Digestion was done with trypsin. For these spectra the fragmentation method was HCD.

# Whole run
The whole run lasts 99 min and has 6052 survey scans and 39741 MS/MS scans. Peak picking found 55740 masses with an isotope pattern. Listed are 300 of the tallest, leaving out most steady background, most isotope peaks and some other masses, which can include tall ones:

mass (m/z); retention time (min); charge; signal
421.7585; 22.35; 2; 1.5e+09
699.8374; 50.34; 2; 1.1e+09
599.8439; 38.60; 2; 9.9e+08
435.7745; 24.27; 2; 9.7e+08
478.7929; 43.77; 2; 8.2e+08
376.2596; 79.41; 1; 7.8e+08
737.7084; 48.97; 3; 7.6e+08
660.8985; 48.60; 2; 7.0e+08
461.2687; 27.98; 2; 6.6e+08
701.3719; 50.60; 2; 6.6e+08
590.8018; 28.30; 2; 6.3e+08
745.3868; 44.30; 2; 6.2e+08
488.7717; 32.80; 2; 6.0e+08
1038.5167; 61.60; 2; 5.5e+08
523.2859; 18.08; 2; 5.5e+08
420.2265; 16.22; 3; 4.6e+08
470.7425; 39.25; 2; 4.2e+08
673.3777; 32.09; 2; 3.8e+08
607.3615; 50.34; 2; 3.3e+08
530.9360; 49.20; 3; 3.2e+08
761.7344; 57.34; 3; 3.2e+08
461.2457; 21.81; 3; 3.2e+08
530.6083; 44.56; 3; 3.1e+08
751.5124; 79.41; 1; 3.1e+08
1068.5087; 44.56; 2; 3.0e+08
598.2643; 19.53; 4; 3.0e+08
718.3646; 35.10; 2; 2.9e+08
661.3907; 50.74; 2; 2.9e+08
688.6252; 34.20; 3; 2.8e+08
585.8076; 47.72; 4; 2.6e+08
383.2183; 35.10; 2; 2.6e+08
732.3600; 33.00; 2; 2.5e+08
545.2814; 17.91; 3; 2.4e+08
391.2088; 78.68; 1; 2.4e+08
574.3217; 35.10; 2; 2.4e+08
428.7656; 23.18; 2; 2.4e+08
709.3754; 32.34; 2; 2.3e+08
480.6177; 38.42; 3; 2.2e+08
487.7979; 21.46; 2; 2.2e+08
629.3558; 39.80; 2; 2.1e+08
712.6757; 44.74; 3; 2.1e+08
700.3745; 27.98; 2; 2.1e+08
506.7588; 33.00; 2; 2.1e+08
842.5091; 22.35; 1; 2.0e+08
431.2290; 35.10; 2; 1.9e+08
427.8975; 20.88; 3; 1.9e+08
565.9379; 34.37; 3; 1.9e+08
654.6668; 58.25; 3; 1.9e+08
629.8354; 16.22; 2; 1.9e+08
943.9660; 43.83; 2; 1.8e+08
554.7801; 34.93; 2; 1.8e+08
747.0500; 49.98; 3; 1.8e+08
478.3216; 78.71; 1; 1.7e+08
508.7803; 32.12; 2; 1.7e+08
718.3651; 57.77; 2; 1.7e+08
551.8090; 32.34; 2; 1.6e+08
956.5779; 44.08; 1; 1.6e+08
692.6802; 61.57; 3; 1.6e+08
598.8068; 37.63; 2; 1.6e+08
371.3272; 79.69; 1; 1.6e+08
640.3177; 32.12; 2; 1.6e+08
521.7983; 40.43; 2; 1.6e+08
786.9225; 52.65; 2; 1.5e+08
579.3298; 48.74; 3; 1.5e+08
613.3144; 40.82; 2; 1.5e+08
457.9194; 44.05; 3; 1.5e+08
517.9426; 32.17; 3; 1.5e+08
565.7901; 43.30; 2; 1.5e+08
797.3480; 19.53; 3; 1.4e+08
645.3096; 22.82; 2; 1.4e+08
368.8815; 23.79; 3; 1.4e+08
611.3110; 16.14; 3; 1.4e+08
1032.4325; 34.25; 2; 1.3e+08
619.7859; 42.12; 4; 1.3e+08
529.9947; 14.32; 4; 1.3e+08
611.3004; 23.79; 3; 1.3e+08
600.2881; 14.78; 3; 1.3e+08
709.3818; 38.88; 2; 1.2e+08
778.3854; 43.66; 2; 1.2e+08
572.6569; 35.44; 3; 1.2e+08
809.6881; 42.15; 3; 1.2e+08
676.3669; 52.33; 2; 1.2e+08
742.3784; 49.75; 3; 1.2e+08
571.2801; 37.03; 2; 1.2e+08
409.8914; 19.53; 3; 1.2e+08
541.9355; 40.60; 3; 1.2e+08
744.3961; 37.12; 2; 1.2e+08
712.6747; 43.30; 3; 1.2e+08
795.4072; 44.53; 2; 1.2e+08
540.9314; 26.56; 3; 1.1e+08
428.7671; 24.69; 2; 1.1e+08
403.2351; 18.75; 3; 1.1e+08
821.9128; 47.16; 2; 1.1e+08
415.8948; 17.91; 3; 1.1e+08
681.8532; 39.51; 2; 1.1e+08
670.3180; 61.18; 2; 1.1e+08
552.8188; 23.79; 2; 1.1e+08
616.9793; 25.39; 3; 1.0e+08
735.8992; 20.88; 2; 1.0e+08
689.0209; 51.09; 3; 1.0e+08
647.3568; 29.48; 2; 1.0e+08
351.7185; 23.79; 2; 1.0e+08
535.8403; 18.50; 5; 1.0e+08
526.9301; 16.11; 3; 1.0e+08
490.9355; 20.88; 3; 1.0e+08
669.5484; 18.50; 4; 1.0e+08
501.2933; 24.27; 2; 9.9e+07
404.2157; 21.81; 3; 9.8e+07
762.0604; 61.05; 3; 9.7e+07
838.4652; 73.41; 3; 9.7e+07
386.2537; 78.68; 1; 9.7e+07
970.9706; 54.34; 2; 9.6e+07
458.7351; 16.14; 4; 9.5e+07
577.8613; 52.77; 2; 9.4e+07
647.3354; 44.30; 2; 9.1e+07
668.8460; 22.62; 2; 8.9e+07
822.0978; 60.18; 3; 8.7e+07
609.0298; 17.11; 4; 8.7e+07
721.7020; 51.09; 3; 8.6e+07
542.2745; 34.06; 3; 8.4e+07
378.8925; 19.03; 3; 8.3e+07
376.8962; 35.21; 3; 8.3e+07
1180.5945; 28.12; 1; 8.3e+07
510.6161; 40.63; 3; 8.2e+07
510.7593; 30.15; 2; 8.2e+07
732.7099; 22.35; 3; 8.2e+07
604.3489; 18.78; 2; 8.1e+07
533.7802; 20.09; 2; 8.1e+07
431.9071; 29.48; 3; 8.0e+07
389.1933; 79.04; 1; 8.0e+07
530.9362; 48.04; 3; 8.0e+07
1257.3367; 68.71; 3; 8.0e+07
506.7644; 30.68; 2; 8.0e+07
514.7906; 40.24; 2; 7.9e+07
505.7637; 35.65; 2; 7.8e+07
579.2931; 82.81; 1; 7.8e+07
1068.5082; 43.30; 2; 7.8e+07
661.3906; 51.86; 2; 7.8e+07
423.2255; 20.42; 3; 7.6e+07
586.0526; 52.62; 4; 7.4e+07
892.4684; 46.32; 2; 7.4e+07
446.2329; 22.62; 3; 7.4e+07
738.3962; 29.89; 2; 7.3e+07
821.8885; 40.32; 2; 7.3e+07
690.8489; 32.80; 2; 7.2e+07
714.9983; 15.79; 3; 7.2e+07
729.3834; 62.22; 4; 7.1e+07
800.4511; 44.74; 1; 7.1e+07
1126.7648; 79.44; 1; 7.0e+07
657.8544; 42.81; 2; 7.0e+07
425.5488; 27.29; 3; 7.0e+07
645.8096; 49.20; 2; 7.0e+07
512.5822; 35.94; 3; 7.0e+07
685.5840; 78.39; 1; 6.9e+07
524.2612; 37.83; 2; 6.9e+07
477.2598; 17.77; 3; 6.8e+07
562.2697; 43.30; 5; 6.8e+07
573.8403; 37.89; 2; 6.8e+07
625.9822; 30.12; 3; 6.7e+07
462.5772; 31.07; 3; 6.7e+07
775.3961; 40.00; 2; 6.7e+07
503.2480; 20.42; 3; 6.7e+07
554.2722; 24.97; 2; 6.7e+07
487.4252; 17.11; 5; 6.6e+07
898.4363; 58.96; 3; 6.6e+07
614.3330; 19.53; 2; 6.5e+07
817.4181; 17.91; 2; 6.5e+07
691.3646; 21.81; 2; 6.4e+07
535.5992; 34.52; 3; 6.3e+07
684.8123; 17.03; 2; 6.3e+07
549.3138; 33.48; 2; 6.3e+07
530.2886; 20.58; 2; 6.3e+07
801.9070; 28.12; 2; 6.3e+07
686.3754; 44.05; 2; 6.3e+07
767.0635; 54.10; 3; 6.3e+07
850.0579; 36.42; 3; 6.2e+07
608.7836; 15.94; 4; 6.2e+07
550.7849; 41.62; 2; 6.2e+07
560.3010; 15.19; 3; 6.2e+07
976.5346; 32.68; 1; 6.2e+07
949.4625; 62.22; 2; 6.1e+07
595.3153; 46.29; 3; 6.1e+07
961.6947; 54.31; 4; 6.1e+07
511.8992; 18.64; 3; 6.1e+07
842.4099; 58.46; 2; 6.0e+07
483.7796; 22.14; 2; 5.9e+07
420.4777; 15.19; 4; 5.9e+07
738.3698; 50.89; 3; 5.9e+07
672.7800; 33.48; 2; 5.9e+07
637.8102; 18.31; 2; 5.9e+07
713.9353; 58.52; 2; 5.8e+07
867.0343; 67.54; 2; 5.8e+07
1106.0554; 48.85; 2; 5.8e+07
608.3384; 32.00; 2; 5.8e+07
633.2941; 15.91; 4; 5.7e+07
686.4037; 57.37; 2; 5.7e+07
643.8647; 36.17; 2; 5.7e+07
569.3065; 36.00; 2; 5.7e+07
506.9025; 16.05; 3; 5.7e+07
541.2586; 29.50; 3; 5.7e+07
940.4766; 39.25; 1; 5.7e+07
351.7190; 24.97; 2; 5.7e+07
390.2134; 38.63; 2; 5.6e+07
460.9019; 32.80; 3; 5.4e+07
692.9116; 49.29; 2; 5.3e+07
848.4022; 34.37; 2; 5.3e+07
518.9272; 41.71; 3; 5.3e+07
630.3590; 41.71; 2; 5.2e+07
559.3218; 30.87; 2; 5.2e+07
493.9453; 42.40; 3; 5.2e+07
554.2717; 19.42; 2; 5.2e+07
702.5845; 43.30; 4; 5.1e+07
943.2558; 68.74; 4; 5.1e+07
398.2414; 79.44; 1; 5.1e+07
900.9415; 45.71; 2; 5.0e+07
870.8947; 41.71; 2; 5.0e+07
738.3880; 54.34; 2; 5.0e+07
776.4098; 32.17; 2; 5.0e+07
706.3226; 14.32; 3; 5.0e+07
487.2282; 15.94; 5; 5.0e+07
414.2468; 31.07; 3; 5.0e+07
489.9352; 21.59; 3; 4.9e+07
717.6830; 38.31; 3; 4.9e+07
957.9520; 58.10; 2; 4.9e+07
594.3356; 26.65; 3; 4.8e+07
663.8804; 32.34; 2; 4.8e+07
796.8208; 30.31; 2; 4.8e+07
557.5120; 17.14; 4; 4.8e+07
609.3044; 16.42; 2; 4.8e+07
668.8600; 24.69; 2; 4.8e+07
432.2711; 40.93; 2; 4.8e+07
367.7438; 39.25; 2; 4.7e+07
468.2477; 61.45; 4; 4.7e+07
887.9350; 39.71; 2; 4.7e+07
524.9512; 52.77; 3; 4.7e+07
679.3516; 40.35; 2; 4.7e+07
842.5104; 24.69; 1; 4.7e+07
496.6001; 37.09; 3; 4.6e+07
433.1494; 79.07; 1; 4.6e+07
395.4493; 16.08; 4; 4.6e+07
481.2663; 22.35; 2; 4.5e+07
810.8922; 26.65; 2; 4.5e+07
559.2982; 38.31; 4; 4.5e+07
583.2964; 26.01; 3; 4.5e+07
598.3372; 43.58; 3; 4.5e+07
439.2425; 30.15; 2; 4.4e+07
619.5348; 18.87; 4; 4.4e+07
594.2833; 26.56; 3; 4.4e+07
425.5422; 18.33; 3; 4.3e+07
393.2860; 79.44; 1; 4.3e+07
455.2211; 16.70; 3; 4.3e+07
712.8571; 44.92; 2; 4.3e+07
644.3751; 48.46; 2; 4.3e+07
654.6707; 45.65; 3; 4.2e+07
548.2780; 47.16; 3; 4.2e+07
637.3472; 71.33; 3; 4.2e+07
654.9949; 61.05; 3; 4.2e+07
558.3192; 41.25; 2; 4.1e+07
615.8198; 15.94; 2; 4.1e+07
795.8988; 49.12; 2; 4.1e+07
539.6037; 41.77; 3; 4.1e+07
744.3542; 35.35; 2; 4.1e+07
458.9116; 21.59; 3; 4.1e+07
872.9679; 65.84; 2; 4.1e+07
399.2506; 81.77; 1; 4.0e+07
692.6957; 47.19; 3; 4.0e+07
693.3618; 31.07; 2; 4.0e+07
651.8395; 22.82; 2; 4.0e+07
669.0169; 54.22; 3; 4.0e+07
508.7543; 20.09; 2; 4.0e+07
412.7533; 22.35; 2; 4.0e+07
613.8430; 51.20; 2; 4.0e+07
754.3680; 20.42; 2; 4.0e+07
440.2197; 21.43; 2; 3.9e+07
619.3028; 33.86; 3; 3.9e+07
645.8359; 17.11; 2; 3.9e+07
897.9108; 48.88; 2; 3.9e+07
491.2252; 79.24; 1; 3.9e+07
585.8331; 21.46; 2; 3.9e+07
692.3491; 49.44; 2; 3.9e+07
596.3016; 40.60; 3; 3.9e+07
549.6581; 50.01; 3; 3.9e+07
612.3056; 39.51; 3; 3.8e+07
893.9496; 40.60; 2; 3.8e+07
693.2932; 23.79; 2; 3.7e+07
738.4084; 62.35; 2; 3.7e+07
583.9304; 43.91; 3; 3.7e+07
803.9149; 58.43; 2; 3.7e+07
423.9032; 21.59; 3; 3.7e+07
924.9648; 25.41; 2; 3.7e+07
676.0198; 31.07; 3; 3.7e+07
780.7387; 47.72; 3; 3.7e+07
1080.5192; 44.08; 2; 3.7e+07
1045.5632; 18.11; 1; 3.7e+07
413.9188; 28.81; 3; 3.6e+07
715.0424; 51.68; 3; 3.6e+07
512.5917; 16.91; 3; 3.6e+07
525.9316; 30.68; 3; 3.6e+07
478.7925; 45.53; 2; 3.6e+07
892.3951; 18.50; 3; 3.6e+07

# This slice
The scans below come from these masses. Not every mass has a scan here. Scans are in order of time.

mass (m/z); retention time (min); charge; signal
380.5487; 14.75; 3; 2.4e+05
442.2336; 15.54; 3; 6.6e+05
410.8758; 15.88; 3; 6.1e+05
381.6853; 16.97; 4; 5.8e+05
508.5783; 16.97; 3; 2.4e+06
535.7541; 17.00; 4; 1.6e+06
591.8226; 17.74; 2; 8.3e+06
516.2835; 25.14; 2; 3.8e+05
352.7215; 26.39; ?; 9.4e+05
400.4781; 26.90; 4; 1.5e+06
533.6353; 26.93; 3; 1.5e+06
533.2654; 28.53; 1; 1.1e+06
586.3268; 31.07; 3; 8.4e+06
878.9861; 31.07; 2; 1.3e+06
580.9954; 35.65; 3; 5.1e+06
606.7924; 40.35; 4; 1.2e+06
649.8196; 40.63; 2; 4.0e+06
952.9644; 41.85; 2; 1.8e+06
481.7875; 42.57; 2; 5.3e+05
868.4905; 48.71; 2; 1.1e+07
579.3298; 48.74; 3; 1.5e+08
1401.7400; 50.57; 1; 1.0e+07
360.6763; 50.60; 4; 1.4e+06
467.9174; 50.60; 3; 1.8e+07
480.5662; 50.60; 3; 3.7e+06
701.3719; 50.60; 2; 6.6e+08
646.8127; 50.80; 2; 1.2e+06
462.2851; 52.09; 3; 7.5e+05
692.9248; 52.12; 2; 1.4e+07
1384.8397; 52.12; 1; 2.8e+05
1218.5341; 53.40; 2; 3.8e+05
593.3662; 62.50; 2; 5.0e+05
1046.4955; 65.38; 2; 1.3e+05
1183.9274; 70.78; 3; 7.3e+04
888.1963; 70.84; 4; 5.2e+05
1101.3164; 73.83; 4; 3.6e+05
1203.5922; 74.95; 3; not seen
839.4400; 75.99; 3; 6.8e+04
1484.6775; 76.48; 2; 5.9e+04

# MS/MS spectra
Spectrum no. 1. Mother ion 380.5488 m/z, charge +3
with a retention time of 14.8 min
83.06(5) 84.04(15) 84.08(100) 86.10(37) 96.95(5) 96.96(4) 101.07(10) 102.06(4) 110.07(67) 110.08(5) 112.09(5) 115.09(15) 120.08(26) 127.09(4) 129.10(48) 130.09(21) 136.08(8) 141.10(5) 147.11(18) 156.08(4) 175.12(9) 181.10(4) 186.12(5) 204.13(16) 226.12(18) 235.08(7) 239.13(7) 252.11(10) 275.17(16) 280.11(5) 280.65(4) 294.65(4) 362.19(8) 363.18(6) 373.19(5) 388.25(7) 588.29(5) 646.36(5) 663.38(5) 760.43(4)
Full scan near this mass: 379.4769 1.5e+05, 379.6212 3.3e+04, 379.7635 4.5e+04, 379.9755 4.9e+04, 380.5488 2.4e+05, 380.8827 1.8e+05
What it could be:
1. KNHPQFLAGK [firm, 99%]
Ion assignments: Imm-Q-NH3 = 84.04 | Imm-K-NH3 = 84.08 | Imm-L/I = 86.10 | Imm-Q = 101.07 | Imm-H = 110.07 | Imm-F = 120.08 | y1-H2O = 129.10 | y1-NH3 = 130.09 | y1 = 147.11 | y2-H2O = 186.12 | y2 = 204.13 | b2-NH3 = 226.12 | b4 2+ = 239.13 | int. NH = 252.11 | y3 = 275.17 | b5-NH3 2+ = 294.65 | b3-H2O = 362.19 | b3-NH3 = 363.18 | int. PQF = 373.19 | y4 = 388.25 | b5-NH3 = 588.29 | y6-NH3 = 646.36 | y6 = 663.38 | y7 = 760.43

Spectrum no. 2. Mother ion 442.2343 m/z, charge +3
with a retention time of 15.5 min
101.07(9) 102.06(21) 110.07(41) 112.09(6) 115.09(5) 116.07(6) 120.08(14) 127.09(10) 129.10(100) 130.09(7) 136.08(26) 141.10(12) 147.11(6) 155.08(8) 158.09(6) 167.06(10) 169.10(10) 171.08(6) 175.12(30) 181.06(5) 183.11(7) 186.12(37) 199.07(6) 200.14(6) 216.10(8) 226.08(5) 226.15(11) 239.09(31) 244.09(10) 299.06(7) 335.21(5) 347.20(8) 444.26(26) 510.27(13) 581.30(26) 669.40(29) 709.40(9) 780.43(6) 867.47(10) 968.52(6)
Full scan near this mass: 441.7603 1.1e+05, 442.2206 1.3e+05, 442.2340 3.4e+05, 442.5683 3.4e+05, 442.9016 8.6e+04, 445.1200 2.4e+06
What it could be:
1. INETSAKAYATR [firm, 99%]
Ion assignments: Imm-E = 102.06 | Imm-R-NH3 = 112.09 | Imm-Y = 136.08 | y1-NH3 = 158.09 | y1 = 175.12 | a2 = 200.14 | y3 = 347.20 | y4 = 510.27 | y5 = 581.30 | y6 = 709.40 | y7 = 780.43 | y8 = 867.47 | y9 = 968.52

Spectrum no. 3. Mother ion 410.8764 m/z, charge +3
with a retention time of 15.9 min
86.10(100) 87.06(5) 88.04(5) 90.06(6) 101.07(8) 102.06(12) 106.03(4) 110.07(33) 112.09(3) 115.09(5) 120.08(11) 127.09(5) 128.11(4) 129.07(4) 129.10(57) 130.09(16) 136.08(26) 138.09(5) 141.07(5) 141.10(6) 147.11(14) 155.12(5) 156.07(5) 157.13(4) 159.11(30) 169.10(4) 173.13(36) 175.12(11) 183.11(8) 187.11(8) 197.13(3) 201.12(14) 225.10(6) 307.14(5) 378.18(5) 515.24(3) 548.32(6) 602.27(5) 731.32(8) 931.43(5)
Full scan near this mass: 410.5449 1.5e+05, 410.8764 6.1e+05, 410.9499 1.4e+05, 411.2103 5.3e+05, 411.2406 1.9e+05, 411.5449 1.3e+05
What it could be:
1. LSVTVESHAC[+57.0215]K [firm, 99%]
Ion assignments: Imm-L/I = 86.10 | Imm-E = 102.06 | Imm-H = 110.07 | y1-H2O = 129.10 | y1-NH3 = 130.09 | y1 = 147.11 | int. SV-CO = 159.11 | int. SV-H2O = 169.10 | a2 = 173.13 | b2-H2O = 183.11 | int. SV = 187.11 | b2 = 201.12 | int. SH = 225.10 | y2 = 307.14 | y3 = 378.18 | y4 = 515.24 | y5 = 602.27 | y6 = 731.32 | y8 = 931.43

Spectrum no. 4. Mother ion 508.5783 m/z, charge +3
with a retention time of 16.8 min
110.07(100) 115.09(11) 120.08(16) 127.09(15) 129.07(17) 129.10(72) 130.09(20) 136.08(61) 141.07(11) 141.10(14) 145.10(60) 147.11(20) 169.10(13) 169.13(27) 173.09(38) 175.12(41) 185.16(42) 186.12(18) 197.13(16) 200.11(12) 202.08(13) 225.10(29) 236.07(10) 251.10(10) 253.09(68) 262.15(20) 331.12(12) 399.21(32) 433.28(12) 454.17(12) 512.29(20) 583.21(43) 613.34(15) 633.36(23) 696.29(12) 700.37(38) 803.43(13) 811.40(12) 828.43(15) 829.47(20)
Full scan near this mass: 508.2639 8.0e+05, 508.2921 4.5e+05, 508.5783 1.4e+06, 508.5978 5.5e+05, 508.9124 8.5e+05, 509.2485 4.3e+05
What it could be:
1. DHSNELQSTLHSR [firm, 99%]
Ion assignments: Imm-H = 110.07 | y1 = 175.12 | y3 2+ = 200.11 | int. SN = 202.08 | a2 = 225.10 | b2 = 253.09 | y2 = 262.15 | int. SNE = 331.12 | y3 = 399.21 | b4 = 454.17 | y4 = 512.29 | b5 = 583.21 | y5 = 613.34 | b6 = 696.29 | y6 = 700.37 | y7-NH3 = 811.40 | y7 = 828.43

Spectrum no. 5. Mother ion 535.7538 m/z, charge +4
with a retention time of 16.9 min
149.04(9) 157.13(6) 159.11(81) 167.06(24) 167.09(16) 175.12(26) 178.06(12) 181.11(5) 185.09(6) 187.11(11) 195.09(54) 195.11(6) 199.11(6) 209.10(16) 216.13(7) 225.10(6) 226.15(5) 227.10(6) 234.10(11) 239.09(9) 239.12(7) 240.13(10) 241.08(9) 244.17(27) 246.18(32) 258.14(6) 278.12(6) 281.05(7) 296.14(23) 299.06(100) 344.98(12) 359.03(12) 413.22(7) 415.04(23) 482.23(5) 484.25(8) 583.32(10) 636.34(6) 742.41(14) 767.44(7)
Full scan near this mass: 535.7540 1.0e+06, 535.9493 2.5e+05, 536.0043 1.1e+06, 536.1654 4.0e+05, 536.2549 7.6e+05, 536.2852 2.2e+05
What it could be:
1. SVGHTPSKEEEAHDFQDVK [tentative, 55%]
2. something else [tentative, 45%]
Ion assignments: a2 = 159.11 | y3 2+ = 181.11 | b2 = 187.11 | a3 = 216.13 | y2 = 246.18 | int. GHT-H2O = 278.12 | int. GHT = 296.14 | b5 = 482.23 | y5 = 636.34

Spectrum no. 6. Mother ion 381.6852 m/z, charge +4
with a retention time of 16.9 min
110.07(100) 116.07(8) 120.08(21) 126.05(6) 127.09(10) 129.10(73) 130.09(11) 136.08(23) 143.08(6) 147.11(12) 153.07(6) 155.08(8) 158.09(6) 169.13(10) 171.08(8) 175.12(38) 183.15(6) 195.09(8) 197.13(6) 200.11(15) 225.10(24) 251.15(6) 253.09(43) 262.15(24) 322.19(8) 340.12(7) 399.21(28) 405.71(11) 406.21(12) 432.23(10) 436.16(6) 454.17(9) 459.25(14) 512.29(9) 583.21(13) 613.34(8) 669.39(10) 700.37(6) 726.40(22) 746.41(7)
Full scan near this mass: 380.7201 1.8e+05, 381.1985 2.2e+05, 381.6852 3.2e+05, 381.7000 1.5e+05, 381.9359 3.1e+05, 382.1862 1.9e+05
Same neutral mass as scan 4, in a different charge state and at about the same time. The peaks in common include that scan's b5, y1, y2, y3, y3 2+, y4, y5 and y6.
What it could be:
1. DHSNELQSTLHSR [firm, 99%]
Ion assignments: Imm-H = 110.07 | y1-NH3 = 158.09 | y1 = 175.12 | y3 2+ = 200.11 | a2 = 225.10 | int. LH = 251.15 | b2 = 253.09 | y2 = 262.15 | b3 = 340.12 | y3 = 399.21 | y7-H2O 2+ = 405.71 | y7-NH3 2+ = 406.21 | b4-H2O = 436.16 | b4 = 454.17 | y4 = 512.29 | b5 = 583.21 | y5 = 613.34 | y6 = 700.37

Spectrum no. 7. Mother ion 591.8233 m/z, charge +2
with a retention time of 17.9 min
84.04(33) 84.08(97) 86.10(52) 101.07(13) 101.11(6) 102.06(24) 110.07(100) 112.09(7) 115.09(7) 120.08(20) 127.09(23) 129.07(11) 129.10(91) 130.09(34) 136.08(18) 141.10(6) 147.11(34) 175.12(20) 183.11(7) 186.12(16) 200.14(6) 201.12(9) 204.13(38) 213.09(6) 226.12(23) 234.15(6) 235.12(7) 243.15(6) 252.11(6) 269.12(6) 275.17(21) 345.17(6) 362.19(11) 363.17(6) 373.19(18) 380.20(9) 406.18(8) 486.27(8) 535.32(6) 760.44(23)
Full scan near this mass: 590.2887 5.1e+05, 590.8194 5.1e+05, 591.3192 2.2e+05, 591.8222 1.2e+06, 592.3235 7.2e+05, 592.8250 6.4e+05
Relative to scan 1, the neutral mass is about 43.01 Da heavier. Recurring here: that scan's y1, y2, y3 and y7.
What it could be:
1. K[+43.0058]NHPQFLAGK [fair, 80%]
2. something else [speculative, 20%]
Ion assignments: Imm-Q-NH3 = 84.04 | Imm-K-NH3 = 84.08 | Imm-L/I = 86.10 | Imm-Q = 101.07 | Imm-K = 101.11 | Imm-H = 110.07 | Imm-F = 120.08 | int. AG = 129.07 | y1-H2O = 129.10 | y1-NH3 = 130.09 | y1 = 147.11 | y2-H2O = 186.12 | y2 = 204.13 | int. PQ = 226.12 | int. HP = 235.12 | int. NH = 252.11 | b2-NH3 = 269.12 | y3 = 275.17 | int. PQF = 373.19 | b3-NH3 = 406.18 | int. PQFL = 486.27 | y5 = 535.32 | y7 = 760.44

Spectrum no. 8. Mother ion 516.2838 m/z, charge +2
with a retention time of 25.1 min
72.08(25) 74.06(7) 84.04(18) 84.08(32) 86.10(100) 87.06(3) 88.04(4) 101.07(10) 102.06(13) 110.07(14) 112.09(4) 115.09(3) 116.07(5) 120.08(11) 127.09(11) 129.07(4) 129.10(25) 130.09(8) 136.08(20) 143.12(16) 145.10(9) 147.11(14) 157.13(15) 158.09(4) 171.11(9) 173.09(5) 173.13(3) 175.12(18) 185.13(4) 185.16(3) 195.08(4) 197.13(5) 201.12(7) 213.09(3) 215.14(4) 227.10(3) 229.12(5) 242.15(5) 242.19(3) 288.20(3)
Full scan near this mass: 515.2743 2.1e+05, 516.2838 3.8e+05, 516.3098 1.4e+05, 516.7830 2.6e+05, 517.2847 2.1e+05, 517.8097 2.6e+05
What it could be: no reliable match

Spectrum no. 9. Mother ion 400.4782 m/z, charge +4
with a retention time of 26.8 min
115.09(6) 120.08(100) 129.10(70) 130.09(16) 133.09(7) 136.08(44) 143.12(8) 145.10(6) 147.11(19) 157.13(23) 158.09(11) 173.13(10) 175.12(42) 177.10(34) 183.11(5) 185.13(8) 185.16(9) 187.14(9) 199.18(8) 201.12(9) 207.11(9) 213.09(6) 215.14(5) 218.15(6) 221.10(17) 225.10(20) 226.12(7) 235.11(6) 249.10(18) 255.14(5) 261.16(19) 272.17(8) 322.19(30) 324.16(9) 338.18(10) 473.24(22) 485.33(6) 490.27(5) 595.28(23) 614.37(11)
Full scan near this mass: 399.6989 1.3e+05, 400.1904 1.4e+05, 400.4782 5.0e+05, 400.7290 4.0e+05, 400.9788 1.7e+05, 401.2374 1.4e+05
What it could be:
1. LSHVYTAILKPDNK [good, 90%]
Ion assignments: y1-H2O = 129.10 | y1-NH3 = 130.09 | Imm-Y = 136.08 | y1 = 147.11 | a2 = 173.13 | b2-H2O = 183.11 | b2 = 201.12 | y2 = 261.16 | int. SHV = 324.16 | b3 = 338.18 | y4 = 473.24

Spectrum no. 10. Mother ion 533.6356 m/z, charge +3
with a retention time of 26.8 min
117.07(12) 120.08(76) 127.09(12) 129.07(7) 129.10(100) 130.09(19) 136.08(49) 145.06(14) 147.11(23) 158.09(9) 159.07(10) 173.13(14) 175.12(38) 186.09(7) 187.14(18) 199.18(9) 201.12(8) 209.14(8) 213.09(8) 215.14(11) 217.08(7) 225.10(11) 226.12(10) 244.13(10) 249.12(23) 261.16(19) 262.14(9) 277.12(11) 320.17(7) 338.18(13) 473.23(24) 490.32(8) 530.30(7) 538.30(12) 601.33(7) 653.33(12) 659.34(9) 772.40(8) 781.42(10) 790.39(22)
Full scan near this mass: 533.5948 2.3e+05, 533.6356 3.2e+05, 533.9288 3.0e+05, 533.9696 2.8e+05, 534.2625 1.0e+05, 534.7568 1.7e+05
The same neutral mass as scan 9, at another charge and at about the same time. The peaks in common include that scan's b2, b3, y1, y2 and y4.
What it could be:
1. LSHVYTAILKPDNK [firm, 99%]
Ion assignments: y1-H2O = 129.10 | y1-NH3 = 130.09 | Imm-Y = 136.08 | y1 = 147.11 | a2 = 173.13 | b2 = 201.12 | y2-NH3 = 244.13 | y2 = 261.16 | b3-H2O = 320.17 | b3 = 338.18 | y4 = 473.23 | y5 = 601.33 | b7 = 772.40

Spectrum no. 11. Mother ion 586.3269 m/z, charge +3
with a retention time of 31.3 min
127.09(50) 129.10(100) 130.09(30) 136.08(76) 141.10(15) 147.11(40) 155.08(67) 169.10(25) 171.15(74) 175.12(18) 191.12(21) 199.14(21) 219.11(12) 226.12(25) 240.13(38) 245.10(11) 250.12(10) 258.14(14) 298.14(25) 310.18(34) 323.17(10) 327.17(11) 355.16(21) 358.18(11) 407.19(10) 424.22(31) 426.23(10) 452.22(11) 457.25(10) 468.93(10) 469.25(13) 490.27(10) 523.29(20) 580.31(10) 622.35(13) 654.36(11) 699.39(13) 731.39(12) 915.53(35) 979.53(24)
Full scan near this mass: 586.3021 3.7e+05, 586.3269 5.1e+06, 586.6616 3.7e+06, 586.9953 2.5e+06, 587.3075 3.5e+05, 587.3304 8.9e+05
What it could be:
1. VVPGPAEKPM[+15.9949]IVVNYK [firm, 99%]
Ion assignments: int. PG-CO = 127.09 | y1-H2O = 129.10 | y1-NH3 = 130.09 | Imm-Y = 136.08 | int. PA-CO = 141.10 | y1 = 147.11 | int. PG = 155.08 | int. PA = 169.10 | a2 = 171.15 | b2 = 199.14 | int. GPA = 226.12 | int. EK-H2O = 240.13 | int. PM[+15.9949] = 245.10 | int. EK = 258.14 | int. PAE = 298.14 | y2 = 310.18 | int. PGPA = 323.17 | int. GPAE = 355.16 | int. PM[+15.9949]I = 358.18 | y3-NH3 = 407.19 | y3 = 424.22 | int. PAEK = 426.23 | int. PGPAE = 452.22 | int. PM[+15.9949]IV = 457.25 | y8 2+ = 490.27 | y4 = 523.29 | int. PGPAEK = 580.31 | y5 = 622.35 | y11 2+ = 654.36 | y13-CH4SO 2+ = 699.39 | y13 2+ = 731.39 | y8-CH4SO = 915.53 | y8 = 979.53

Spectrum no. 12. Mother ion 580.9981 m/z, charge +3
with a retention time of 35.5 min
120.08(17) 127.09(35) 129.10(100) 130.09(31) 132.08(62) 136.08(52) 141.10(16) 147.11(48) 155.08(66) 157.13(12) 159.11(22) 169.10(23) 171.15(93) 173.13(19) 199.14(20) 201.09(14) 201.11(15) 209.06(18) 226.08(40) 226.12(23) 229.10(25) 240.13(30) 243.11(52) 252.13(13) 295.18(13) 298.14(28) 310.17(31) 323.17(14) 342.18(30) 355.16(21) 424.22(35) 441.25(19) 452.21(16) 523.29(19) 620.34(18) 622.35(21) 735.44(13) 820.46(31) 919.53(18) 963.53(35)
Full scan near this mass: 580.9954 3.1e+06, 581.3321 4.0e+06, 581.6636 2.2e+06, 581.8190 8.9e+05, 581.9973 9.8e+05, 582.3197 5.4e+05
Against scan 11, the neutral mass is about 15.99 Da lighter. The peaks in common include scan 11's b2, y1, y2, y3, y4 and y5. Shifted by that mass: that scan's y8 to 963.53.
What it could be:
1. VVPGPAEKPMIVVNYK [fair, 80%]
2. VIPGPADKPMIVVNYK [speculative, 20%]
Ion assignments under the best match: y1-H2O = 129.10 | y1-NH3 = 130.09 | Imm-Y = 136.08 | y1 = 147.11 | a2 = 171.15 | b2 = 199.14 | int. GPA = 226.12 | int. PGP = 252.13 | int. PAE = 298.14 | y2 = 310.17 | int. PGPA = 323.17 | int. PMI = 342.18 | int. GPAE = 355.16 | y3 = 424.22 | int. PMIV = 441.25 | int. PGPAE = 452.21 | y4 = 523.29 | y5 = 622.35 | y6 = 735.44 | y8 = 963.53

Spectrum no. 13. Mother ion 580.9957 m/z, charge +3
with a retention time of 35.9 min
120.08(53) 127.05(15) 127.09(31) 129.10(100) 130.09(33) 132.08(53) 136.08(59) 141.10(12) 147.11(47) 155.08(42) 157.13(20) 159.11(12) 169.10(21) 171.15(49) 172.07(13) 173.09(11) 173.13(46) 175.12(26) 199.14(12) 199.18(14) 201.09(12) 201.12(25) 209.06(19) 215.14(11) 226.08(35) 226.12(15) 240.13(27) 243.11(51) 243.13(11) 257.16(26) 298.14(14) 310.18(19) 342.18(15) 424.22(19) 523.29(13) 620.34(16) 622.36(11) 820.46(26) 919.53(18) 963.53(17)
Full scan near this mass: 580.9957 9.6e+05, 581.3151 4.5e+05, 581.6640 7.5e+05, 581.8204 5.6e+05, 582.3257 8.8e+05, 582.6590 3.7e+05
Relative to scan 11, the neutral mass is about 15.99 Da lighter. The peaks in common include scan 11's b2, y1, y2, y3, y4 and y5. Moved by the same mass: that scan's y8 to 963.53.
What it could be:
1. VVPGPAEKPMIVVNYK [good, 90%]
Ion assignments: y1-H2O = 129.10 | y1-NH3 = 130.09 | Imm-Y = 136.08 | y1 = 147.11 | a2 = 171.15 | b2 = 199.14 | int. GPA = 226.12 | int. PAE = 298.14 | y2 = 310.18 | y3 = 424.22 | y4 = 523.29 | y5 = 622.36 | y8 = 963.53

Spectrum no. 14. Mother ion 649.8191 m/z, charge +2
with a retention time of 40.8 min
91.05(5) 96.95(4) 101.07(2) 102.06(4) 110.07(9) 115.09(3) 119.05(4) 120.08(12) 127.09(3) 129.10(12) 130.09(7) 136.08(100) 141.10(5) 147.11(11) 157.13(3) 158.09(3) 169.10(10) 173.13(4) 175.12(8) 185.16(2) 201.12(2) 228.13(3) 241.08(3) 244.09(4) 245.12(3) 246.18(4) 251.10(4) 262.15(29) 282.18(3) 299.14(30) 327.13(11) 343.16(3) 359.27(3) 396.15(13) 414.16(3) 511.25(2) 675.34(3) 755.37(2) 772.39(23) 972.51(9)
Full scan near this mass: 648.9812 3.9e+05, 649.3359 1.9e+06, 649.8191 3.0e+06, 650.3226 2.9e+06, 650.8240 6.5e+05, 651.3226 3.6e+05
What it could be:
1. YYSLPALNDSR [good, 90%]
Ion assignments: Imm-Y = 136.08 | int. PA-CO = 141.10 | y1-NH3 = 158.09 | int. PA = 169.10 | int. SL-CO = 173.13 | y1 = 175.12 | int. SL = 201.12 | int. LN = 228.13 | y2-NH3 = 245.12 | int. YS = 251.10 | y2 = 262.15 | int. LPA = 282.18 | a2 = 299.14 | b2 = 327.13 | int. LND = 343.16 | b3-H2O = 396.15 | b3 = 414.16 | int. PALND = 511.25 | y6 = 675.34 | y7-NH3 = 755.37 | y7 = 772.39 | y9 = 972.51

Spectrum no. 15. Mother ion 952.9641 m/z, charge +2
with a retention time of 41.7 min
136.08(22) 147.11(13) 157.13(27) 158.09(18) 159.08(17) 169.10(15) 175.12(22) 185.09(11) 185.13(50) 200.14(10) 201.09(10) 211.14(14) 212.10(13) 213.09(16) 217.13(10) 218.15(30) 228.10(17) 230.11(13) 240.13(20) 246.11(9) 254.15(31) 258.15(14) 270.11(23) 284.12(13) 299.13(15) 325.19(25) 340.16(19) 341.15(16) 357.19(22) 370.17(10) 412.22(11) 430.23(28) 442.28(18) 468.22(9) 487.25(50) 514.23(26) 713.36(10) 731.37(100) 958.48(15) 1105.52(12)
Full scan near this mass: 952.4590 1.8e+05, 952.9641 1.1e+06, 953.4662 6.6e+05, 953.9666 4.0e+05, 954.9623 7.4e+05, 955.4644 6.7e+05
What it could be:
1. LAVSASAAETSADPFGPDAK [good, 90%]
Ion assignments: y1 = 147.11 | a2 = 157.13 | b2 = 185.13 | y2-H2O = 200.14 | int. ASA-H2O = 212.10 | y2 = 218.15 | int. SAS-H2O = 228.10 | int. ASA = 230.11 | int. AVS-H2O = 240.13 | int. SAS = 246.11 | int. AVS = 258.15 | int. GPD = 270.11 | int. ADP = 284.12 | int. GPDA = 341.15 | y4-H2O = 412.22 | y4 = 430.23 | y5 = 487.25 | int. PFGPD = 514.23 | y7-H2O = 713.36 | y7 = 731.37 | y11 = 1105.52

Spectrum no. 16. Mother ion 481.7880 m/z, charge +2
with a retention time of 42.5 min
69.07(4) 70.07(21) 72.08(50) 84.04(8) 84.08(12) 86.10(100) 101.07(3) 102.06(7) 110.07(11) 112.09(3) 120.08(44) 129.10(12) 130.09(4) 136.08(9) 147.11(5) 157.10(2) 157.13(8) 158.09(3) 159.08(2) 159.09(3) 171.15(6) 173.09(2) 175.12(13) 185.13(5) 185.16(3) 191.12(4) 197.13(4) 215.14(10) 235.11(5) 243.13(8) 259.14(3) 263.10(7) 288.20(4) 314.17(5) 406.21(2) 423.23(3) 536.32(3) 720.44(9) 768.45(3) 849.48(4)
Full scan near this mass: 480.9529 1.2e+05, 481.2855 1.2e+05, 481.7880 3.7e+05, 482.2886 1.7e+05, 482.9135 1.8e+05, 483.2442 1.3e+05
What it could be:
1. IEALIFTR [firm, 99%]
Ion assignments: Imm-E-H2O = 84.04 | Imm-L/I = 86.10 | Imm-E = 102.06 | Imm-R-NH3 = 112.09 | Imm-F = 120.08 | int. AL-CO = 157.13 | y1-NH3 = 158.09 | y1 = 175.12 | int. AL = 185.13 | a2 = 215.14 | b2 = 243.13 | y2-NH3 = 259.14 | b3 = 314.17 | y3-NH3 = 406.21 | y3 = 423.23 | y4 = 536.32 | y6 = 720.44 | y7 = 849.48

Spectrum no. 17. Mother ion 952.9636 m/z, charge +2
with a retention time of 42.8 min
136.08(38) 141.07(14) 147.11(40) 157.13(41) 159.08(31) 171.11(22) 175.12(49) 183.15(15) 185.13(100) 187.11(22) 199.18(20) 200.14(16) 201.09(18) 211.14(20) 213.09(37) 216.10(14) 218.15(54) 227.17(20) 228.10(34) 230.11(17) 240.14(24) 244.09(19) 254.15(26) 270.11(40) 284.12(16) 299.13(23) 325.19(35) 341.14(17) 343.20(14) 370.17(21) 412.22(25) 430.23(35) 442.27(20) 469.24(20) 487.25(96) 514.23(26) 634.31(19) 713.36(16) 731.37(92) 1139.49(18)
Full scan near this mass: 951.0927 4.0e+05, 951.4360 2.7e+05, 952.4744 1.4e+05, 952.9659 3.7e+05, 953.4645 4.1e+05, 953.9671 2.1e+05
Same precursor as scan 15. Recurring here: that scan's b2, y1, y2, y4, y5 and y7.
What it could be:
1. LAVSASAAETSADPFGPDAK [good, 85%]
2. something else [speculative, 15%]
Ion assignments: int. SA-H2O = 141.07 | y1 = 147.11 | a2 = 157.13 | int. SA = 159.08 | int. AV = 171.11 | b2 = 185.13 | int. VS = 187.11 | y2-H2O = 200.14 | int. AE = 201.09 | int. DP = 213.09 | y2 = 218.15 | int. ASA = 230.11 | int. GPD = 270.11 | int. ADP = 284.12 | int. GPDA = 341.14 | y4-H2O = 412.22 | y4 = 430.23 | b5 = 442.27 | y5-H2O = 469.24 | y5 = 487.25 | int. PFGPD = 514.23 | y6 = 634.31 | y7-H2O = 713.36 | y7 = 731.37

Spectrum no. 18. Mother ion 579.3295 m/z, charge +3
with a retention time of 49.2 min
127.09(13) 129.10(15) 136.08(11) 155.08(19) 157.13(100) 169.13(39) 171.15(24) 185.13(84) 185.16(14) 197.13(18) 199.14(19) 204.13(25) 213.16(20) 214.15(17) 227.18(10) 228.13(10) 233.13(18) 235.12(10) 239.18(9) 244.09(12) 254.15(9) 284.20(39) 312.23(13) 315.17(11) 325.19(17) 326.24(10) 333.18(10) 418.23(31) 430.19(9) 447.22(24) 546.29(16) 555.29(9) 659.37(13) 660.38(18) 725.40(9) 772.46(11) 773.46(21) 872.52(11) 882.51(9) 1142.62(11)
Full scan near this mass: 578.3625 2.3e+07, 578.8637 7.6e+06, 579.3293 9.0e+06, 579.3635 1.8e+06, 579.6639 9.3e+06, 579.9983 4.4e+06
What it could be:
1. VGPVQLPYTLLHPSSK [good, 90%]
Ion assignments: a2 = 129.10 | Imm-Y = 136.08 | b3 = 254.15 | y4 = 418.23 | y5 = 555.29 | y8 = 882.51 | y10 = 1142.62
Probable second peptide in the scan: AIVVLLVNEGK/2 at m/z 577.86, with b2 = 185.13 | y2 = 204.13 | b3 = 284.20 | y3 = 333.18 | y4 = 447.22 | y5 = 546.29 | y6 = 659.37 | y7 = 772.46

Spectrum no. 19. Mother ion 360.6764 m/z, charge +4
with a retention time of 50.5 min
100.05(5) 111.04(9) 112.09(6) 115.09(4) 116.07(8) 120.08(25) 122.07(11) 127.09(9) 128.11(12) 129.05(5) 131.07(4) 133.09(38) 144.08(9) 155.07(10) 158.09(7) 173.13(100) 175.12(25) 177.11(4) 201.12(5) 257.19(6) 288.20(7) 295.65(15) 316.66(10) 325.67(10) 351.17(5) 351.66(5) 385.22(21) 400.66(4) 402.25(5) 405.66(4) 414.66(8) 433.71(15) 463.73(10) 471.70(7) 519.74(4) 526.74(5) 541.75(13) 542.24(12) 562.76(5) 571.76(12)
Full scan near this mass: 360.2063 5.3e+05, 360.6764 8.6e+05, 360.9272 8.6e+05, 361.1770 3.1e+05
What it could be:
1. SLPSEFEPINLR with a calcium ion in place of two protons (+37.947 Da) (unlocalised) [good, 90%]
Ion assignments: Imm-R-NH3 = 112.09 | Imm-F = 120.08 | y1-NH3 = 158.09 | a2 = 173.13 | y1 = 175.12 | b2 = 201.12 | y2 = 288.20 | y3-NH3 = 385.22 | y3 = 402.25 | y7 2+ = 463.73 | y9-H2O 2+ = 562.76 | y9 2+ = 571.76

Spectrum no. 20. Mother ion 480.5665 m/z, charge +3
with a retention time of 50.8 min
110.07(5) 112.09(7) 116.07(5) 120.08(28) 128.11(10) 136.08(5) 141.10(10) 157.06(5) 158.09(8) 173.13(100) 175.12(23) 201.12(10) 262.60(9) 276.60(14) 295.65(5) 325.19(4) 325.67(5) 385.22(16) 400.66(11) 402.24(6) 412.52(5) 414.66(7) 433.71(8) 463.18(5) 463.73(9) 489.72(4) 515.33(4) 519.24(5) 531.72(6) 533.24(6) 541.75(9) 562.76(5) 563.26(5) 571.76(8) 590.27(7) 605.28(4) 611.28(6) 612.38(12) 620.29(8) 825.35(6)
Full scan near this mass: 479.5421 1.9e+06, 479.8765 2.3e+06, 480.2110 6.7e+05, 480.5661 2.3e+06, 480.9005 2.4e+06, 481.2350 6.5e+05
Same neutral mass as scan 19, in a different charge state and at about the same time. A modification may sit on another residue here, which would move the fragments between the two sites. Shared peaks include scan 19's b2, y1, y3 and y9 2+.
What it could be:
1. SLPSEFEPINLR plus a calcium ion in place of two protons (+37.947 Da), site not determined [good, 90%]
Ion assignments: Imm-R-NH3 = 112.09 | Imm-F = 120.08 | y1-NH3 = 158.09 | a2 = 173.13 | y1 = 175.12 | b2 = 201.12 | int. PIN = 325.19 | y3-NH3 = 385.22 | y3 = 402.24 | y4 = 515.33 | y8-H2O 2+ = 519.24 | y9-H2O 2+ = 562.76 | y9-H2O 2+ isotope = 563.26 | y9 2+ = 571.76 | y10-H2O 2+ = 611.28 | y5 = 612.38 | y10 2+ = 620.29

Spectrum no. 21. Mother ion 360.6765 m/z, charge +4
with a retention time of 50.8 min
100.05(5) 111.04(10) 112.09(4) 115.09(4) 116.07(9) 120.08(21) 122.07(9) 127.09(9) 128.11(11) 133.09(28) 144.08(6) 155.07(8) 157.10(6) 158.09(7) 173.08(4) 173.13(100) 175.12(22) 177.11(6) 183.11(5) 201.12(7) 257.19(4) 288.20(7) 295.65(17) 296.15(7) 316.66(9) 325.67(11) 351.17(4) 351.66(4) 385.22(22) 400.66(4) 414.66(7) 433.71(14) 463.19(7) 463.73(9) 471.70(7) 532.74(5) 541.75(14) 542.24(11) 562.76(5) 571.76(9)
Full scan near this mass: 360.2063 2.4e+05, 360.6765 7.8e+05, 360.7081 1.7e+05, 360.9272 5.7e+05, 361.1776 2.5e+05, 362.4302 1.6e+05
What it could be:
1. SLPSEFEPINLR with a calcium ion in place of two protons (+37.947 Da) (unlocalised) [tentative, 40%]
2. something else [tentative, 60%]
Ion assignments: Imm-R-NH3 = 112.09 | Imm-F = 120.08 | y1-NH3 = 158.09 | a2 = 173.13 | y1 = 175.12 | b2-H2O = 183.11 | b2 = 201.12 | y2 = 288.20 | y3-NH3 = 385.22 | y7 2+ = 463.73 | y9-H2O 2+ = 562.76 | y9 2+ = 571.76

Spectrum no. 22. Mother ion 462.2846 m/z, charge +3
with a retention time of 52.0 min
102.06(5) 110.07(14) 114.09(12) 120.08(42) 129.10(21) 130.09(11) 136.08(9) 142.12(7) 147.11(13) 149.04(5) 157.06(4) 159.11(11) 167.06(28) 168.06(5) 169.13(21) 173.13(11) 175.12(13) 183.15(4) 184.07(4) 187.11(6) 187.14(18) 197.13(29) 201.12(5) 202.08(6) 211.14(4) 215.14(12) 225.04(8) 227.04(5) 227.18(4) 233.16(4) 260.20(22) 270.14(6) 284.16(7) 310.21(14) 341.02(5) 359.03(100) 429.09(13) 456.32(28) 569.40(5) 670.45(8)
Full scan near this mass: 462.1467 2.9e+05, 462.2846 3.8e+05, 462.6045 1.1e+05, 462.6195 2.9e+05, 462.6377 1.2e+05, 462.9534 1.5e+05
What it could be:
1. ITSVNSLTLPVLK [firm, 99%]
Ion assignments: y1-H2O = 129.10 | y1-NH3 = 130.09 | y1 = 147.11 | a2 = 187.14 | b2-H2O = 197.13 | b2 = 215.14 | y2 = 260.20 | b3-H2O = 284.16 | int. LPV = 310.21 | y4 = 456.32 | y5 = 569.40 | y6 = 670.45

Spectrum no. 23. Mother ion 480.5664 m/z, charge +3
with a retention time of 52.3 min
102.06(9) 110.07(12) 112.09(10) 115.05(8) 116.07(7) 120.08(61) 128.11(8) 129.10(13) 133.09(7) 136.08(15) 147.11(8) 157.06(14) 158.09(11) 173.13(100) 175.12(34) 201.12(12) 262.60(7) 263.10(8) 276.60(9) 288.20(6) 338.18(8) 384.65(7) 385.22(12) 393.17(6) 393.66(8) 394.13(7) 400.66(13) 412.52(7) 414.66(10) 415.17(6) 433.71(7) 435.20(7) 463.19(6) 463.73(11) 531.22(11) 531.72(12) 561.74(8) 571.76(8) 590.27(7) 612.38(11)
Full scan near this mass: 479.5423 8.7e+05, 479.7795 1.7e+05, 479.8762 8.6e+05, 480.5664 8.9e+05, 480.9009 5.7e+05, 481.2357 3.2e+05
Same precursor as scan 20. A modification may sit on another residue here, which would move the fragments between the two sites. The peaks in common include that scan's b2, y1, y5 and y9 2+.
What it could be:
1. SLPSEFEPINLR, carrying a calcium ion in place of two protons (+37.947 Da) at an undetermined site [good, 90%]
Ion assignments: Imm-E = 102.06 | Imm-R-NH3 = 112.09 | Imm-F = 120.08 | y1-NH3 = 158.09 | a2 = 173.13 | y1 = 175.12 | b2 = 201.12 | y2 = 288.20 | y3-NH3 = 385.22 | y7 2+ = 463.73 | y9 2+ = 571.76 | y5 = 612.38

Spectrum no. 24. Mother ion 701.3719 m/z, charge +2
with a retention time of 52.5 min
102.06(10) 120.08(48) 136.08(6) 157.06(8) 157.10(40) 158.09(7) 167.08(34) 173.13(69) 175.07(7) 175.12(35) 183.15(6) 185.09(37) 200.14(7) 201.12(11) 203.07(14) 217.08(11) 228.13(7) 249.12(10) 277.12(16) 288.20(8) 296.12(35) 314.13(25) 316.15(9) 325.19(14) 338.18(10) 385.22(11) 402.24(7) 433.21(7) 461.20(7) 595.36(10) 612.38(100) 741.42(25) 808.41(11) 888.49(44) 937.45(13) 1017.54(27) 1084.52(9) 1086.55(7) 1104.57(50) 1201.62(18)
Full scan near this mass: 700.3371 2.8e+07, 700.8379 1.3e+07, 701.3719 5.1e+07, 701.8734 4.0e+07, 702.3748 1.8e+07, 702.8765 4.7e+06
Compared with scan 19, the neutral mass is about 37.95 Da lighter. The peaks in common include scan 19's b2, y1, y2 and y3.
What it could be:
1. SLPSEFEPINLR [firm, 99%]
Ion assignments: Imm-E = 102.06 | Imm-F = 120.08 | int. PS-CO = 157.10 | y1-NH3 = 158.09 | int. PS-H2O = 167.08 | a2 = 173.13 | y1 = 175.12 | int. PS = 185.09 | int. IN-CO = 200.14 | b2 = 201.12 | int. SE = 217.08 | int. IN = 228.13 | int. EF-CO = 249.12 | int. EF = 277.12 | y2 = 288.20 | int. PSE-H2O = 296.12 | int. PSE = 314.13 | int. PIN = 325.19 | y3-NH3 = 385.22 | y3 = 402.24 | int. PSEF = 461.20 | y5-NH3 = 595.36 | y5 = 612.38 | y6 = 741.42 | y7 = 888.49 | y8 = 1017.54 | y9-H2O = 1086.55 | y9 = 1104.57 | y10 = 1201.62

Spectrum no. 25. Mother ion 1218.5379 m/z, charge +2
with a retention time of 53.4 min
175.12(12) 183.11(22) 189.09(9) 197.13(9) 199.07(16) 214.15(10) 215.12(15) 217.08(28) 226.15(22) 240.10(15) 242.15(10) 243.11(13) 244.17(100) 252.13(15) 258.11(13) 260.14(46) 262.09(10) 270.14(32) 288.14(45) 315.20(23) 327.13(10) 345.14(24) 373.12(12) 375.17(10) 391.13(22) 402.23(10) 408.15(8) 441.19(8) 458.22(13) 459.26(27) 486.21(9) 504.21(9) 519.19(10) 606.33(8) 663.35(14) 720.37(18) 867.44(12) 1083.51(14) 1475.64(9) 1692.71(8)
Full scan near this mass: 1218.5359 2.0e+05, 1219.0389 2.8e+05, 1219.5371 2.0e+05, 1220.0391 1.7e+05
What it could be:
1. LC[+71.0371]SEQLSENYDSEFGGFGSAPK [fair, 75%]
2. something else [speculative, 25%]
Ion assignments: int. SE-CO = 189.09 | int. SE-H2O = 199.07 | int. QL-CO = 214.15 | int. SE = 217.08 | y2-H2O = 226.15 | int. EQ-H2O = 240.10 | int. QL = 242.15 | y2 = 244.17 | int. EQ = 258.11 | a2 = 260.14 | int. C[+71.0371]S = 262.09 | b2 = 288.14 | y3 = 315.20 | int. SEQ-H2O = 327.13 | int. SEQ = 345.14 | int. C[+71.0371]SE-H2O = 373.12 | b3 = 375.17 | int. C[+71.0371]SE = 391.13 | y4 = 402.23 | int. SEQL = 458.22 | y5 = 459.26 | b4-H2O = 486.21 | b4 = 504.21 | int. C[+71.0371]SEQ = 519.19 | y6 = 606.33 | y7 = 663.35 | y8 = 720.37 | y9 = 867.44 | y11 = 1083.51 | y14 = 1475.64

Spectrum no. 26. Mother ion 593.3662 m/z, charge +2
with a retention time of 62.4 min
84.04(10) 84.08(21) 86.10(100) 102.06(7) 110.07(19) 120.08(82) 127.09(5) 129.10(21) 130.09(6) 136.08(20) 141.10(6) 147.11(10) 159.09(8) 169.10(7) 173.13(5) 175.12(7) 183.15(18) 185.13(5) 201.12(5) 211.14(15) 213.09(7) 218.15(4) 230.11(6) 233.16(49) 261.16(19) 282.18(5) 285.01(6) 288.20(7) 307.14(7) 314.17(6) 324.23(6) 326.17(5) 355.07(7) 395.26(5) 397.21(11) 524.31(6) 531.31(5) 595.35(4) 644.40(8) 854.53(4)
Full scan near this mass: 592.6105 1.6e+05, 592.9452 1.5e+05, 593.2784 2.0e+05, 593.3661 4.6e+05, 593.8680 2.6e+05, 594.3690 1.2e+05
What it could be:
1. FIAPILAEIAK [firm, 99%]
Ion assignments: Imm-E-H2O = 84.04 | Imm-K-NH3 = 84.08 | Imm-L/I = 86.10 | Imm-E = 102.06 | Imm-F = 120.08 | y1-H2O = 129.10 | y1-NH3 = 130.09 | int. AP-CO = 141.10 | y1 = 147.11 | int. AP = 169.10 | int. PI-CO = 183.15 | int. IA = 185.13 | y2-NH3 = 201.12 | int. PI = 211.14 | y2 = 218.15 | a2 = 233.16 | b2 = 261.16 | int. IAP = 282.18 | int. LAE = 314.17 | int. PIL = 324.23 | int. IAPI = 395.26 | int. PILAE = 524.31 | y5 = 531.31 | y6 = 644.40 | y8 = 854.53

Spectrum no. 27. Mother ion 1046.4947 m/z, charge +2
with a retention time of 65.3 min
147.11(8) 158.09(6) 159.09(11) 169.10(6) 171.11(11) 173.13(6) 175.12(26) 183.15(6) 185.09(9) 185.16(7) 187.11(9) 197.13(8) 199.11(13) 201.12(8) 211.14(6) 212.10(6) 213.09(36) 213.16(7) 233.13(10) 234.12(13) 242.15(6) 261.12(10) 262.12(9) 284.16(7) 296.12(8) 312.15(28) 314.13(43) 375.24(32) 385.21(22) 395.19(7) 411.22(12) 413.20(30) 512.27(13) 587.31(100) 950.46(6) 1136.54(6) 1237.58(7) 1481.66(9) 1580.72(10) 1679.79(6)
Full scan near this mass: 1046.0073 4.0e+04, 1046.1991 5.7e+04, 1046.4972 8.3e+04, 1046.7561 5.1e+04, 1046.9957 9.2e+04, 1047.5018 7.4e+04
What it could be:
1. TPDVVVDETWFTDPDLSR [firm, 99%]
Ion assignments: y1-NH3 = 158.09 | Imm-W = 159.09 | a2 = 171.11 | int. LS-CO = 173.13 | y1 = 175.12 | int. PD-CO = 185.09 | b2 = 199.11 | int. LS = 201.12 | int. PD = 213.09 | b3-H2O = 296.12 | int. PDV = 312.15 | b3 = 314.13 | y3 = 375.24 | a4 = 385.21 | b4-H2O = 395.19 | int. PDVV = 411.22 | b4 = 413.20 | b5 = 512.27 | y5 = 587.31 | y8 = 950.46 | y9 = 1136.54 | y10 = 1237.58 | y12 = 1481.66 | y13 = 1580.72 | y14 = 1679.79

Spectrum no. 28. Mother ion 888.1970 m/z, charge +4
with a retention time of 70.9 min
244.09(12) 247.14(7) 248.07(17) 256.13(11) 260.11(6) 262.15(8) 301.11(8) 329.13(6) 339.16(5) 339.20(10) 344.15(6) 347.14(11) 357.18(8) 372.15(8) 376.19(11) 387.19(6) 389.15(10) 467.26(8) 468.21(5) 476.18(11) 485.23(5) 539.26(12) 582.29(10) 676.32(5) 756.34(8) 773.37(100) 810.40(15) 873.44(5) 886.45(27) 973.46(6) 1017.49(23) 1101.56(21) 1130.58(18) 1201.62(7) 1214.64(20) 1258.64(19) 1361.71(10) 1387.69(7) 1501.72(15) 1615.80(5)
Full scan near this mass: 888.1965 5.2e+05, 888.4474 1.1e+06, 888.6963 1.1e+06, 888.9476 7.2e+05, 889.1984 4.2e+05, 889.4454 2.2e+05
What it could be:
1. KYPQLQDLDLFVSC[+57.0215]VEINEGALMLPHYNSR [firm, 99%]
Ion assignments: int. QD = 244.09 | int. FV = 247.14 | int. SC[+57.0215] = 248.07 | int. C[+57.0215]V = 260.11 | y2 = 262.15 | int. NEG = 301.11 | int. VSC[+57.0215]-H2O = 329.13 | int. PQL = 339.20 | int. DLD = 344.15 | int. VSC[+57.0215] = 347.14 | int. LQD = 357.18 | int. NEGA = 372.15 | y3 = 376.19 | y6 2+ = 387.19 | int. C[+57.0215]VE = 389.15 | int. PQLQ = 467.26 | int. SC[+57.0215]VE = 476.18 | int. QLQD = 485.23 | y4 = 539.26 | int. PQLQD = 582.29 | y5 = 676.32 | y6-NH3 = 756.34 | y6 = 773.37 | b7 = 873.44 | y7 = 886.45 | y8 = 1017.49 | b9 = 1101.56 | y9 = 1130.58 | y10 = 1201.62 | b10 = 1214.64 | y11 = 1258.64 | b11 = 1361.71 | y12 = 1387.69 | y13 = 1501.72

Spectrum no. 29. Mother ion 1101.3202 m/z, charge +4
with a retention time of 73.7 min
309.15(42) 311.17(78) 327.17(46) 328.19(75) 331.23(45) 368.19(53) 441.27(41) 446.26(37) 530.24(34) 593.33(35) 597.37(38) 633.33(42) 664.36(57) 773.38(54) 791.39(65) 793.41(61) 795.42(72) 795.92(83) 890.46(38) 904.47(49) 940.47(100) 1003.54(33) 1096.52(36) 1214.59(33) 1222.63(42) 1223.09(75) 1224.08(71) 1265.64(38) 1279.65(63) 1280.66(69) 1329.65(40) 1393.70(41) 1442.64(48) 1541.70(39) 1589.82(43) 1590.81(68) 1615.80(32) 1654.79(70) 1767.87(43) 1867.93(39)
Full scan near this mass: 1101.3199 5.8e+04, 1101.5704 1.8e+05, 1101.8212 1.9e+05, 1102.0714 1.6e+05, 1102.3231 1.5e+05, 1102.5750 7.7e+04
What it could be: unknown

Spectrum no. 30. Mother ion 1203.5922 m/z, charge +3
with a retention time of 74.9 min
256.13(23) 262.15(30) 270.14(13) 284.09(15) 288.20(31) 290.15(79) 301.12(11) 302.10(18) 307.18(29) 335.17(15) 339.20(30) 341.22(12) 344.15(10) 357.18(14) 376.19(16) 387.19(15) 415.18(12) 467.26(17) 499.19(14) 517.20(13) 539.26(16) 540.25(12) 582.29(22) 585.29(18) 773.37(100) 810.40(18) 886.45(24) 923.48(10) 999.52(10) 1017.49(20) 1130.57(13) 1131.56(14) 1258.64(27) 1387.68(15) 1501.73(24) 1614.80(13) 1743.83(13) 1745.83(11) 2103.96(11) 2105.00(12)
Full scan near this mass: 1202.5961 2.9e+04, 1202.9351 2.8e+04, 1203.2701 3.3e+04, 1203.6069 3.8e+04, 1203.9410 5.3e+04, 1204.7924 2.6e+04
What it could be:
1. [+43.0058]-KYP[+15.9949]QLQDLDLFVSC[+57.0215]VEINEGALMLPHYNSR [tentative, 40%]
2. something else [tentative, 60%]
Ion assignments: y2 = 262.15 | int. NEG = 301.12 | a2 = 307.18 | b2 = 335.17 | int. DLD = 344.15 | int. LQD = 357.18 | y3 = 376.19 | y6 2+ = 387.19 | y4 = 539.26 | y6 = 773.37 | y7 = 886.45 | y8 = 1017.49 | y9 = 1130.57 | y11 = 1258.64 | y12 = 1387.68 | y13 = 1501.73 | y14 = 1614.80

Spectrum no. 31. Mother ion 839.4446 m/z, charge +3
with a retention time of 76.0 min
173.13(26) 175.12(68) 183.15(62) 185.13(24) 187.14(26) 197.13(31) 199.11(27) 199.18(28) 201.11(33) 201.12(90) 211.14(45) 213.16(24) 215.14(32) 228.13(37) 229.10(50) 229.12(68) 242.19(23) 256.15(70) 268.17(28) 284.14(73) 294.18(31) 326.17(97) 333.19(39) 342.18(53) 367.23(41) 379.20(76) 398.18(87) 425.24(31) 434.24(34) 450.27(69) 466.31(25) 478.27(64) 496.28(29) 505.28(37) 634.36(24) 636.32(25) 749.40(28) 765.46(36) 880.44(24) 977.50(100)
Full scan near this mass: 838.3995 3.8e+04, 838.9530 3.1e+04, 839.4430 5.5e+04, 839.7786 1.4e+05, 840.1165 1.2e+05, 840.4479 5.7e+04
What it could be:
1. EPIGVVGLITPWNYPMLMATWK [good, 90%]
Ion assignments: a2 = 199.11 | int. PIG = 268.17 | y2 = 333.19 | int. PML = 342.18 | int. PIGV = 367.23 | b4-H2O = 379.20 | int. PWN = 398.18 | y3 = 434.24 | int. PIGVV = 466.31 | b5-H2O = 478.27 | b5 = 496.28 | y4 = 505.28 | y5 = 636.32 | y6 = 749.40 | b8 = 765.46 | y7 = 880.44 | y8 = 977.50

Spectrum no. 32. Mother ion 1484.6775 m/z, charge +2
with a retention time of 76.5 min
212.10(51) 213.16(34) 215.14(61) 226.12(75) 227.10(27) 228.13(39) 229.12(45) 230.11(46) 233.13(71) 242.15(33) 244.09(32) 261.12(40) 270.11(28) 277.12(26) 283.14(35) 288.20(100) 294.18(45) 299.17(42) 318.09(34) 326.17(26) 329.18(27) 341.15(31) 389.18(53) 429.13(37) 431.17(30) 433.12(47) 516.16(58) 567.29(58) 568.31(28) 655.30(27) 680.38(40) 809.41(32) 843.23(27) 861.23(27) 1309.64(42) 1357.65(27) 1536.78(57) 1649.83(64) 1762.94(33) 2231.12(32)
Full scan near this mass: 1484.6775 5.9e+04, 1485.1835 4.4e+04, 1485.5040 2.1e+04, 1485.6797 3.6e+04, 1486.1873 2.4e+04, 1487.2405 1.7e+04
What it could be:
1. ESDDSDDDVEVILGGIASLNDELSWFK [good, 90%]
Ion assignments: int. LGG = 228.13 | int. GIA = 242.15 | y2 = 294.18 | int. GGIA = 299.17 | int. SDD = 318.09 | int. GIAS = 329.18 | b4-H2O = 429.13 | int. DDSD = 433.12 | b5-H2O = 516.16 | y4 = 567.29 | y5 = 680.38 | y6 = 809.41 | b8-H2O = 861.23 | y11 = 1309.64 | y14 = 1536.78 | y15 = 1649.83 | y16 = 1762.94

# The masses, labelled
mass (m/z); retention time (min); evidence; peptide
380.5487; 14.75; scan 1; KNHPQFLAGK
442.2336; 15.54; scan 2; INETSAKAYATR
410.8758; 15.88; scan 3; LSVTVESHAC[+57.0215]K
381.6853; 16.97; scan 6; DHSNELQSTLHSR
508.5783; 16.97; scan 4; DHSNELQSTLHSR
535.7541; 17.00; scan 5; SVGHTPSKEEEAHDFQDVK (uncertain)
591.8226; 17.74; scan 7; K[+43.0058]NHPQFLAGK (uncertain)
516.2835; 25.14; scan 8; no label
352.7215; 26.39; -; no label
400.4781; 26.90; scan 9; LSHVYTAILKPDNK
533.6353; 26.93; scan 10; LSHVYTAILKPDNK
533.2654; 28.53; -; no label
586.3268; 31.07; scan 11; VVPGPAEKPM[+15.9949]IVVNYK
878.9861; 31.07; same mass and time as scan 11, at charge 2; VVPGPAEKPM[+15.9949]IVVNYK
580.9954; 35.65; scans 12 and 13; VVPGPAEKPMIVVNYK
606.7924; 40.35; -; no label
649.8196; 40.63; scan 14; YYSLPALNDSR
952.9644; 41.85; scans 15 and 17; LAVSASAAETSADPFGPDAK
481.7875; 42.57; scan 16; IEALIFTR
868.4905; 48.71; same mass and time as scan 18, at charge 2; VGPVQLPYTLLHPSSK
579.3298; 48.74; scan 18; VGPVQLPYTLLHPSSK
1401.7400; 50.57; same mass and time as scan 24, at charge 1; SLPSEFEPINLR
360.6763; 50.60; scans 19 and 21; SLPSEFEPINLR plus a calcium ion in place of two protons (+37.947 Da), site not determined
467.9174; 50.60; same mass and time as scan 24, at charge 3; SLPSEFEPINLR
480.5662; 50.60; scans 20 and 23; SLPSEFEPINLR and a calcium ion in place of two protons (+37.947 Da), position not fixed by the fragments
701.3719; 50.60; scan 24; SLPSEFEPINLR
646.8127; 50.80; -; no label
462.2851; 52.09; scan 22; ITSVNSLTLPVLK
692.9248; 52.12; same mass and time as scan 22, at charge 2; ITSVNSLTLPVLK
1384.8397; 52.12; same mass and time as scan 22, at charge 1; ITSVNSLTLPVLK
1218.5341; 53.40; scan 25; LC[+71.0371]SEQLSENYDSEFGGFGSAPK (uncertain)
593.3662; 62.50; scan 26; FIAPILAEIAK
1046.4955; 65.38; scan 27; TPDVVVDETWFTDPDLSR
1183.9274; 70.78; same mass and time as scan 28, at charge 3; KYPQLQDLDLFVSC[+57.0215]VEINEGALMLPHYNSR
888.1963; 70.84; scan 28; KYPQLQDLDLFVSC[+57.0215]VEINEGALMLPHYNSR
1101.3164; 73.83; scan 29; no label
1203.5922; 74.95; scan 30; [+43.0058]-KYP[+15.9949]QLQDLDLFVSC[+57.0215]VEINEGALMLPHYNSR (only a guess)
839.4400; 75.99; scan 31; EPIGVVGLITPWNYPMLMATWK
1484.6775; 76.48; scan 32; ESDDSDDDVEVILGGIASLNDELSWFK